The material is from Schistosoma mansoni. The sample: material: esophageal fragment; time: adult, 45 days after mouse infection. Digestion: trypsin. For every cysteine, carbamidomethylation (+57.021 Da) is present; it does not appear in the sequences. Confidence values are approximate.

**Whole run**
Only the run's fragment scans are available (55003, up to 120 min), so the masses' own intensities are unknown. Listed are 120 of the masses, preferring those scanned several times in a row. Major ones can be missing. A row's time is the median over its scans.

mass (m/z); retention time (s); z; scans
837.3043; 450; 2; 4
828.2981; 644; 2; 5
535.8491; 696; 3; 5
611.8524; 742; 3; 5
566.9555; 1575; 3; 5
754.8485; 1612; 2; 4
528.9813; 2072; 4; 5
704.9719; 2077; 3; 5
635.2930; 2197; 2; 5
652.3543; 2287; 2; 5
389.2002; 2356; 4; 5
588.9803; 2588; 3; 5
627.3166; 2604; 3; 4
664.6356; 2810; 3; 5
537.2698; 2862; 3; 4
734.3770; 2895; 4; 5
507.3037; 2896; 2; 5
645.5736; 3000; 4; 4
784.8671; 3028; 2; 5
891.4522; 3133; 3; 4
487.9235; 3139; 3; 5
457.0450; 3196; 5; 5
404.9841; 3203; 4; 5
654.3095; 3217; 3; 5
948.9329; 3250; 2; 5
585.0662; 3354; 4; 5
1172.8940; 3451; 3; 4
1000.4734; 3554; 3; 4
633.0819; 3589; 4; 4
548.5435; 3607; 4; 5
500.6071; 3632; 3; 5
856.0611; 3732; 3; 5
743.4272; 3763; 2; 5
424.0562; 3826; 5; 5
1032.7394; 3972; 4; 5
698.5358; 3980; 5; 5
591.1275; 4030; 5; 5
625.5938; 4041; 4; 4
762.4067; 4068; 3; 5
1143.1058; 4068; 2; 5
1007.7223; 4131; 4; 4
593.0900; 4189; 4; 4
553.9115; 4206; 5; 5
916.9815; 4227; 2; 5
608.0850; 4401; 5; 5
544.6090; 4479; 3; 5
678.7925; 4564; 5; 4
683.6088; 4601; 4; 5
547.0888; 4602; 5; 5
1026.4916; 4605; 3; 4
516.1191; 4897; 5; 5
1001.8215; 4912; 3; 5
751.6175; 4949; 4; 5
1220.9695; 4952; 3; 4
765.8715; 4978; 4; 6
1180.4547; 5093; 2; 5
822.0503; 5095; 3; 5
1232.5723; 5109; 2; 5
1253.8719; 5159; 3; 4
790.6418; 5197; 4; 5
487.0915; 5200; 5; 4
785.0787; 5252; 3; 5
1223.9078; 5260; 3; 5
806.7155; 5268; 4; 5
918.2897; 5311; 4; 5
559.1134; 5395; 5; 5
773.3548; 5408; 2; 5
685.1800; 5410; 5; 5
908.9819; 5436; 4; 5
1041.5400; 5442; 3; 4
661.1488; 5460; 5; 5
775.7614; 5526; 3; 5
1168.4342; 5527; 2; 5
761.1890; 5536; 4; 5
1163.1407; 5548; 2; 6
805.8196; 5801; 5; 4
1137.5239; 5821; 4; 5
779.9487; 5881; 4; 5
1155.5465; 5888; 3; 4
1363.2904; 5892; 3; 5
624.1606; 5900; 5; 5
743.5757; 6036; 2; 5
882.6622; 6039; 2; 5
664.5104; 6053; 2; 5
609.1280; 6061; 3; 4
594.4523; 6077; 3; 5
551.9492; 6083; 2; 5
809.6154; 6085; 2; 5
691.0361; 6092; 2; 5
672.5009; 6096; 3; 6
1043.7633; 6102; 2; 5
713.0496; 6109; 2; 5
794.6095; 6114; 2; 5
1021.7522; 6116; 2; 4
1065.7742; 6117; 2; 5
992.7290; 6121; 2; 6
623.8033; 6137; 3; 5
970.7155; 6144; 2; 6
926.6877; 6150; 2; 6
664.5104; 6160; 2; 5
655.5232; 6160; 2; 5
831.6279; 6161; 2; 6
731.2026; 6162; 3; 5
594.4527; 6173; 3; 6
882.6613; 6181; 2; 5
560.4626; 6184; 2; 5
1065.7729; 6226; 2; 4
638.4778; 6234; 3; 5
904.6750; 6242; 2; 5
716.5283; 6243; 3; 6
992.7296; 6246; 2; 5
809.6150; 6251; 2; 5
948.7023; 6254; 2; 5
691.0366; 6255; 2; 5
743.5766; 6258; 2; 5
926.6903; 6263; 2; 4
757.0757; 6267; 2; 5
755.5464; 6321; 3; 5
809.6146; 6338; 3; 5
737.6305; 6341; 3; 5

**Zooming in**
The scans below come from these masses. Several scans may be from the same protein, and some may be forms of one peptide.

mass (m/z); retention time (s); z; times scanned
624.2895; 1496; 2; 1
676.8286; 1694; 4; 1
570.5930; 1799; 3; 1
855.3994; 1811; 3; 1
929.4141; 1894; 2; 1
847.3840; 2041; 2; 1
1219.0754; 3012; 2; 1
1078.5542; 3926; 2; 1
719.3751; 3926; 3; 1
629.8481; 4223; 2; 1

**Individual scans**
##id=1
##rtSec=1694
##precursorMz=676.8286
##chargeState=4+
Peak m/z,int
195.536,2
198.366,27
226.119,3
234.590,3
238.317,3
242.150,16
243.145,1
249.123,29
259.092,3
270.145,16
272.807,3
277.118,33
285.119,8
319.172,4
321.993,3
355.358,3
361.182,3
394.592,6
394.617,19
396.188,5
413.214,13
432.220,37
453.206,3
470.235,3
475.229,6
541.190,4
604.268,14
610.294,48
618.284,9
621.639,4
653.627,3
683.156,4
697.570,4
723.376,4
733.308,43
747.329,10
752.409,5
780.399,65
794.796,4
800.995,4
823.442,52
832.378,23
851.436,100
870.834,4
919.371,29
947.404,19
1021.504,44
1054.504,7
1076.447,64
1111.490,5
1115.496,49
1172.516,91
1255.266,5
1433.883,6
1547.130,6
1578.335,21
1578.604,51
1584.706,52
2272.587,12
Identified fragments: internal IGA 242.150 | internal NK 243.145 | internal P[Oxidation]GV 270.145 | internal P[Oxidation]GN 285.119 | y(3) 319.172 | internal P[Oxidation]GNK 413.214 | y(4) 432.220 | internal P[Oxidation]GNKG 470.235 | b(6) 610.294 | y(6) 618.284 | b(7) 723.376 | y(7) 747.329 | a(8) 752.409 | b(8) 780.399 | a(9) 823.442 | b(9) 851.436 | y(9) 919.371 | b(11) 1021.504 | y(11) 1115.496 | y(12) 1172.516
Ranked matches: {"RGPP[Oxidation]GEIGAP[Oxidation]GVP[Oxidation]GNKGPVGDEGEP[Oxidation]GSR": 0.35, "anything else": 0.65}
Protein: Putative collagen alpha-1(V) chain (A0A3Q0KS63), if the peptide is right

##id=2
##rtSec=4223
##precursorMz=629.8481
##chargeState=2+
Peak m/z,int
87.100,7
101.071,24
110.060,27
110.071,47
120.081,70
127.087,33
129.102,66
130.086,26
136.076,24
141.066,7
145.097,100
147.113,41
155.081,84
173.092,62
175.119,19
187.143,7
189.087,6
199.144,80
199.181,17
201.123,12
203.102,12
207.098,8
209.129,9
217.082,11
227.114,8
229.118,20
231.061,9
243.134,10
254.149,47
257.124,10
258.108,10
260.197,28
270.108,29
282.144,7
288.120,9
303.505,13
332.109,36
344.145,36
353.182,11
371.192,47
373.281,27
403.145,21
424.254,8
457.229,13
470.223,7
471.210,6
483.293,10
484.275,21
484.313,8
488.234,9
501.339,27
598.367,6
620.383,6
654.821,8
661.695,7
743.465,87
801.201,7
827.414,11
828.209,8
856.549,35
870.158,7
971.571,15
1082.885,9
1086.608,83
Identified fragments: Q immonium 101.071 | y(1)-H2O 129.102 | y(1)-NH3 130.086 | a(2) 145.097 | y(1) 147.113 | b(2)-H2O 155.081 | b(2) 173.092 | internal TD-CO 189.087 | internal DL-CO 201.123 | internal TD 217.082 | internal DL 229.118 | internal DD 231.061 | internal IE 243.134 | internal EQ 258.108 | y(2) 260.197 | b(3)-H2O 270.108 | b(3) 288.120 | internal TDD 332.109 | internal DDL 344.145 | internal IEQ-H2O 353.182 | internal IEQ 371.192 | y(3) 373.281 | b(4) 403.145 | internal DDLI 457.229 | internal LIEQ 484.275 | y(4)-NH3 484.313 | y(4) 501.339 | y(6) 743.465 | y(7) 856.549 | y(8) 971.571 | y(9) 1086.608
Ranked matches: {"ATDDLIEQLLK": 0.99}
Protein: HEAT repeat protein (G4LVD2)

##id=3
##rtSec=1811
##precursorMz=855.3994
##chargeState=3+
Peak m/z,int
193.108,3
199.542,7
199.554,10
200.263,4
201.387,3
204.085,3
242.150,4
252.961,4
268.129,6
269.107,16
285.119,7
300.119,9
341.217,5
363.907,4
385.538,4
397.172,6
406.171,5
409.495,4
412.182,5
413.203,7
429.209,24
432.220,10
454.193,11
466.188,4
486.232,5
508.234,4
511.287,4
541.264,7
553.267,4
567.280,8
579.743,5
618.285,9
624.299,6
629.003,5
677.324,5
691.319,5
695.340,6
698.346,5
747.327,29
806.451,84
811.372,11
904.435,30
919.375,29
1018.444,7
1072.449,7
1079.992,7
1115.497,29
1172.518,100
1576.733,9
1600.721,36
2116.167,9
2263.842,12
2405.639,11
Identified fragments: internal IGA 242.150 | b(3) 268.129 | internal P[Oxidation]GN 285.119 | internal P[Oxidation]GE 300.119 | internal PP[Oxidation]GE 397.172 | internal P[Oxidation]GEI 413.203 | y(4) 432.220 | b(5) 454.193 | internal P[Oxidation]GEIGA 541.264 | b(6) 567.280 | y(6) 618.285 | b(7) 624.299 | b(8)-H2O 677.324 | b(8) 695.340 | y(7) 747.327 | y(9) 919.375 | y(10) 1018.444 | y(16) 1600.721
Ranked matches: {"GPP[Oxidation]GEIGAP[Oxidation]GVP[Oxidation]GNKGP[Oxidation]VGDEGEP[Oxidation]GSR": 0.35, "anything else": 0.65}
Protein: Putative collagen alpha-1(V) chain (A0A3Q0KS63), if the peptide is right

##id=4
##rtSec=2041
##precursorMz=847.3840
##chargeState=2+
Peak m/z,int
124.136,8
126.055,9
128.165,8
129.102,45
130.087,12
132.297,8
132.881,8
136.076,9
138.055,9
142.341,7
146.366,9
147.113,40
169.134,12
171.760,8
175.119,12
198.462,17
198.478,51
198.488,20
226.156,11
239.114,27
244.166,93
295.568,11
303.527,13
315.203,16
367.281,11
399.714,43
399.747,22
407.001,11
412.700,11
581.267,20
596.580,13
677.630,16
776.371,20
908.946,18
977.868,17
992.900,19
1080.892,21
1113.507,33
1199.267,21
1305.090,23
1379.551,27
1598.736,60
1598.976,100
Identified fragments: y(1)-H2O 129.102 | y(1)-NH3 130.087 | Y immonium 136.076 | y(1) 147.113 | y(2)-H2O 226.156 | b(2) 239.114 | y(2) 244.166 | y(3) 315.203 | b(5) 581.267 | y(10) 1113.507
Ranked matches: {"HTDQVMYSCGSLAPK": 0.90}
Protein: HEAT repeat protein (G4LVD2)

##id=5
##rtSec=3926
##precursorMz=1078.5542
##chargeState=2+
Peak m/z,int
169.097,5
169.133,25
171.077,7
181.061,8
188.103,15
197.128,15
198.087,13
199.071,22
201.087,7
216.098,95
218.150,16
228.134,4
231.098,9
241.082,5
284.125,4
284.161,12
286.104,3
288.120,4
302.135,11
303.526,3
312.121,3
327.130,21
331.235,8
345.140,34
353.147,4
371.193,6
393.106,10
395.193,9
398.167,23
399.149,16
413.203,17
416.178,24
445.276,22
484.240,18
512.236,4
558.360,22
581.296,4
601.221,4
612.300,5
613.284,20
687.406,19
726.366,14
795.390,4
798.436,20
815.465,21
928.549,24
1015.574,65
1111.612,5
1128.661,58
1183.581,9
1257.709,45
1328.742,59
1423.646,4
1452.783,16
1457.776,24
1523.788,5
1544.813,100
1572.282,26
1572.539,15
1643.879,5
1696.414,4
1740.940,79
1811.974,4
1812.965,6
Identified fragments: internal AP 169.097 | internal PV-CO 169.133 | a(2) 188.103 | internal PV 197.128 | b(2)-H2O 198.087 | b(2)-NH3 199.071 | internal EA 201.087 | b(2) 216.098 | y(2) 218.150 | internal LN 228.134 | internal TE 231.098 | internal TEA-H2O 284.125 | internal PVS 284.161 | internal SEA 288.120 | internal TEA 302.135 | b(3)-H2O 327.130 | y(3) 331.235 | b(3) 345.140 | internal LQE 371.193 | b(4)-H2O 398.167 | b(4)-NH3 399.149 | internal PVSE 413.203 | b(4) 416.178 | y(4) 445.276 | internal PVSEA 484.240 | y(5) 558.360 | b(6) 612.300 | internal PVSEAE 613.284 | y(6) 687.406 | y(7)-NH3 798.436 | y(7) 815.465 | y(8) 928.549 | y(9) 1015.574 | y(10) 1128.661 | y(11) 1257.709 | y(12) 1328.742 | y(13) 1457.776 | y(14) 1544.813 | y(15) 1643.879 | y(16) 1740.940 | y(17) 1811.974 | y(17) isotope 1812.965
Ranked matches: {"NTEAPVSEAELSLQELNIAK": 0.99}
Protein: HEAT repeat protein (G4LVD2)

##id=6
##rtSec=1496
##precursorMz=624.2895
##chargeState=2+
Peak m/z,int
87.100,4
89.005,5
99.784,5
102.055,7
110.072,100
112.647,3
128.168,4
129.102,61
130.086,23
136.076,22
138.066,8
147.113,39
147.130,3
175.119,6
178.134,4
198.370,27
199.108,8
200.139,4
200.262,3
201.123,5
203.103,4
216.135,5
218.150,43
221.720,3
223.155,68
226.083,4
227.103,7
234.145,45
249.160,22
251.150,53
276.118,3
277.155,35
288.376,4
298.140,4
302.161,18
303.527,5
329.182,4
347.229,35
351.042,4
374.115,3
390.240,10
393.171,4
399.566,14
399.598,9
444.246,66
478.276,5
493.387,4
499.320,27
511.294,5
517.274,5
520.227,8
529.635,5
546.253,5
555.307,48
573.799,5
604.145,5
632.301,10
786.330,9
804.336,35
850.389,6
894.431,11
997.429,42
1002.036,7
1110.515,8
Identified fragments: E immonium 102.055 | H immonium 110.072 | y(1)-H2O 129.102 | y(1)-NH3 130.086 | Y immonium 136.076 | y(1) 147.113 | internal EP-CO 199.108 | y(2)-H2O 200.139 | y(2)-NH3 201.123 | y(2) 218.150 | a(2) 223.155 | internal EP 227.103 | b(2) 251.150 | internal PEA 298.140 | y(3)-H2O 329.182 | b(3)-H2O 393.171 | y(4) 444.246 | b(6)-H2O 786.330 | b(6) 804.336 | y(8) 997.429 | y(9) 1110.515
Ranked matches: {"HLCYTEPEAK": 0.99}
Protein: HEAT repeat protein (G4LVD2)

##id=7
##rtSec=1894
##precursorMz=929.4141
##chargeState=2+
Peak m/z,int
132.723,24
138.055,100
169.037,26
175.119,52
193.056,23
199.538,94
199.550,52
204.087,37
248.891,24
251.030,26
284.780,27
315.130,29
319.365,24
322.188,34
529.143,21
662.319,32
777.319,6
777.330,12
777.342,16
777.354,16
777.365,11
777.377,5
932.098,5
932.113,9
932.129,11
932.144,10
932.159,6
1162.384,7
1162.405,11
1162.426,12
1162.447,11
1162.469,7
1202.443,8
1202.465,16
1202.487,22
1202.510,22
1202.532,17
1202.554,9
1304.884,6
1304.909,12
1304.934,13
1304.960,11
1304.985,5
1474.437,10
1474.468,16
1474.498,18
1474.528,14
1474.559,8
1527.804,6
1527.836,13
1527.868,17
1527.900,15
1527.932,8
Identified fragments: y(1) 175.119 | y(2) 322.188 | y(5) 662.319 | y(6) 777.354 | y(9) 1202.510
Ranked matches: {"LEDQAVQCHDNPEFR": 0.90}
Protein: HEAT repeat protein (G4LVD2)

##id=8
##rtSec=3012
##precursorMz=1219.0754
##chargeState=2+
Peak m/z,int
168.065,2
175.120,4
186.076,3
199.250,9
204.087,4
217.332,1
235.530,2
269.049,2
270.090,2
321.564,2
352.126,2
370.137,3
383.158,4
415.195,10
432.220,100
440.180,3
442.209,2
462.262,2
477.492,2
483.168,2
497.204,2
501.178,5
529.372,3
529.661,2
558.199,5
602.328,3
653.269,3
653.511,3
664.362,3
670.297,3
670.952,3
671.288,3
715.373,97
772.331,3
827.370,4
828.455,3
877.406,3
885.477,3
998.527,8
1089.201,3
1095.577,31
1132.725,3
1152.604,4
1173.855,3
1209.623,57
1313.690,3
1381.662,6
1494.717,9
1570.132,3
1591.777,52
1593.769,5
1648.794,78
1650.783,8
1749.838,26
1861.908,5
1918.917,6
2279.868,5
Identified fragments: y(1) 175.120 | b(5)-NH3 370.137 | internal PP[Oxidation]GD 383.158 | y(4)-NH3 415.195 | y(4) 432.220 | internal PP[Oxidation]GDG 440.180 | b(6)-NH3 501.178 | b(7)-NH3 558.199 | y(6) 602.328 | b(8)-H2O 670.297 | b(8)-NH3 671.288 | y(7) 715.373 | b(9)-NH3 772.331 | y(8) 828.455 | y(9) 885.477 | y(10) 998.527 | y(11) 1095.577 | y(12) 1152.604 | y(13) 1209.623 | y(15) 1381.662 | y(16) 1494.717 | y(17) 1591.777 | y(18) 1648.794 | y(19) 1749.838
Ranked matches: {"GASGNMGLTGPP[Oxidation]GDGGPP[Oxidation]GLP[Oxidation]GIP[Oxidation]GSR": 0.75, "anything else": 0.25}
Protein: Putative collagen alpha-1(V) chain (A0A3Q0KS63), if the peptide is right

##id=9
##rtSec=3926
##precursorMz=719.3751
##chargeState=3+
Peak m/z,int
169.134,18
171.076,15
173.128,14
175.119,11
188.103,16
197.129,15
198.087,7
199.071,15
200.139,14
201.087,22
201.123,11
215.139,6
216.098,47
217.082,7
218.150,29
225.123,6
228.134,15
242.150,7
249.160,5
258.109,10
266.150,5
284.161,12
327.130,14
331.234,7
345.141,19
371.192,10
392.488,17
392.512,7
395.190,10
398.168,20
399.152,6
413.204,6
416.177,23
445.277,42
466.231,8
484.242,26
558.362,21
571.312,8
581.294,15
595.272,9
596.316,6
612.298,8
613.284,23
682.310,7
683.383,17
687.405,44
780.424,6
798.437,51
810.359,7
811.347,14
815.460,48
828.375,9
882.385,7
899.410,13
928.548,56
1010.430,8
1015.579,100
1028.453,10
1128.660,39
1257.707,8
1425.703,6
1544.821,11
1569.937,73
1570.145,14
Same neutral mass as scan 5, in a different charge state and at about the same time. Recurring here: that scan's y(5), y(6), y(7), y(8), y(9), y(10), y(11) and y(14).
Identified fragments: internal PV-CO 169.134 | a(2) 188.103 | internal PV 197.129 | b(2)-H2O 198.087 | b(2)-NH3 199.071 | y(2)-H2O 200.139 | internal EA 201.087 | y(2)-NH3 201.123 | b(2) 216.098 | internal SE 217.082 | y(2) 218.150 | internal LN 228.134 | internal LQ 242.150 | internal QE 258.109 | internal PVS-H2O 266.150 | internal PVS 284.161 | b(3)-H2O 327.130 | y(3) 331.234 | b(3) 345.141 | internal LQE 371.192 | b(4)-H2O 398.168 | b(4)-NH3 399.152 | internal PVSE 413.204 | b(4) 416.177 | y(4) 445.277 | internal PVSEA 484.242 | y(5) 558.362 | b(6)-NH3 595.272 | b(6) 612.298 | internal PVSEAE 613.284 | b(7)-NH3 682.310 | y(6) 687.405 | y(7)-NH3 798.437 | b(8)-H2O 810.359 | b(8)-NH3 811.347 | y(7) 815.460 | b(8) 828.375 | b(9)-NH3 882.385 | b(9) 899.410 | y(8) 928.548 | y(9) 1015.579 | b(10) 1028.453 | y(10) 1128.660 | y(11) 1257.707 | y(14) 1544.821
Ranked matches: {"NTEAPVSEAELSLQELNIAK": 0.99}
Protein: HEAT repeat protein (G4LVD2)

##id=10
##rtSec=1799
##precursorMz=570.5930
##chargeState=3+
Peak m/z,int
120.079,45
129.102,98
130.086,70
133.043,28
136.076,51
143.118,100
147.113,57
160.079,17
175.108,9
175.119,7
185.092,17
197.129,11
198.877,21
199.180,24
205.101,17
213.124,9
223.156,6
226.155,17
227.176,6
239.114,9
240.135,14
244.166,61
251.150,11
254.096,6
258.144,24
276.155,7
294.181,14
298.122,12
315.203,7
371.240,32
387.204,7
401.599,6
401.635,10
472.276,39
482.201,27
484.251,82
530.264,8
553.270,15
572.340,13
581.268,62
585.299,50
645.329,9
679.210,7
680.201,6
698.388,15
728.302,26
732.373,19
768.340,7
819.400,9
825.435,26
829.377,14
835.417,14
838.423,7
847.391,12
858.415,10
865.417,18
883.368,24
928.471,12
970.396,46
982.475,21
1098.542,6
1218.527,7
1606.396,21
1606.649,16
Against scan 4, the neutral mass is about 16.00 Da heavier. The peaks in common include that scan's b(2), b(5), y(1), y(2) and y(3).
Identified fragments: y(1)-H2O 129.102 | y(1)-NH3 130.086 | C(cam) immonium 133.043 | Y immonium 136.076 | y(1) 147.113 | y(2)-H2O 226.155 | b(2) 239.114 | internal GSL-H2O 240.135 | y(2) 244.166 | internal GSL 258.144 | y(3) 315.203 | b(4) 482.201 | a(5) 553.270 | y(6) 572.340 | b(5) 581.268 | b(6) 728.302 | y(7) 732.373 | y(8) 819.400 | y(9) 982.475
Ranked matches: {"HTDQVM[Oxidation]YSCGSLAPK": 0.99}
Protein: HEAT repeat protein (G4LVD2)

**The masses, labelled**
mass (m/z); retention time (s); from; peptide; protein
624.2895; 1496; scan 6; HLCYTEPEAK; HEAT repeat protein (G4LVD2)
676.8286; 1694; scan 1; RGPP[Oxidation]GEIGAP[Oxidation]GVP[Oxidation]GNKGPVGDEGEP[Oxidation]GSR (only a guess); Putative collagen alpha-1(V) chain (A0A3Q0KS63), if the peptide is right
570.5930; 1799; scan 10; HTDQVM[Oxidation]YSCGSLAPK; HEAT repeat protein (G4LVD2)
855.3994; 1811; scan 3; GPP[Oxidation]GEIGAP[Oxidation]GVP[Oxidation]GNKGP[Oxidation]VGDEGEP[Oxidation]GSR (only a guess); Putative collagen alpha-1(V) chain (A0A3Q0KS63), if the peptide is right
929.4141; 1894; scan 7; LEDQAVQCHDNPEFR; HEAT repeat protein (G4LVD2)
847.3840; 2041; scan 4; HTDQVMYSCGSLAPK; HEAT repeat protein (G4LVD2)
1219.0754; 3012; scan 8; GASGNMGLTGPP[Oxidation]GDGGPP[Oxidation]GLP[Oxidation]GIP[Oxidation]GSR (uncertain); Putative collagen alpha-1(V) chain (A0A3Q0KS63), if the peptide is right
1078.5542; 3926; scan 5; NTEAPVSEAELSLQELNIAK; HEAT repeat protein (G4LVD2)
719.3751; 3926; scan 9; NTEAPVSEAELSLQELNIAK; HEAT repeat protein (G4LVD2)
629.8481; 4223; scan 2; ATDDLIEQLLK; HEAT repeat protein (G4LVD2)

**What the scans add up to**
- Scans 2, 4, 5, 6, 7, 9 and 10: 5 peptides of HEAT repeat protein (G4LVD2). These scans cover residues 97-111, 150-169, 249-258, 524-538 and 581-591 of its 689 residues.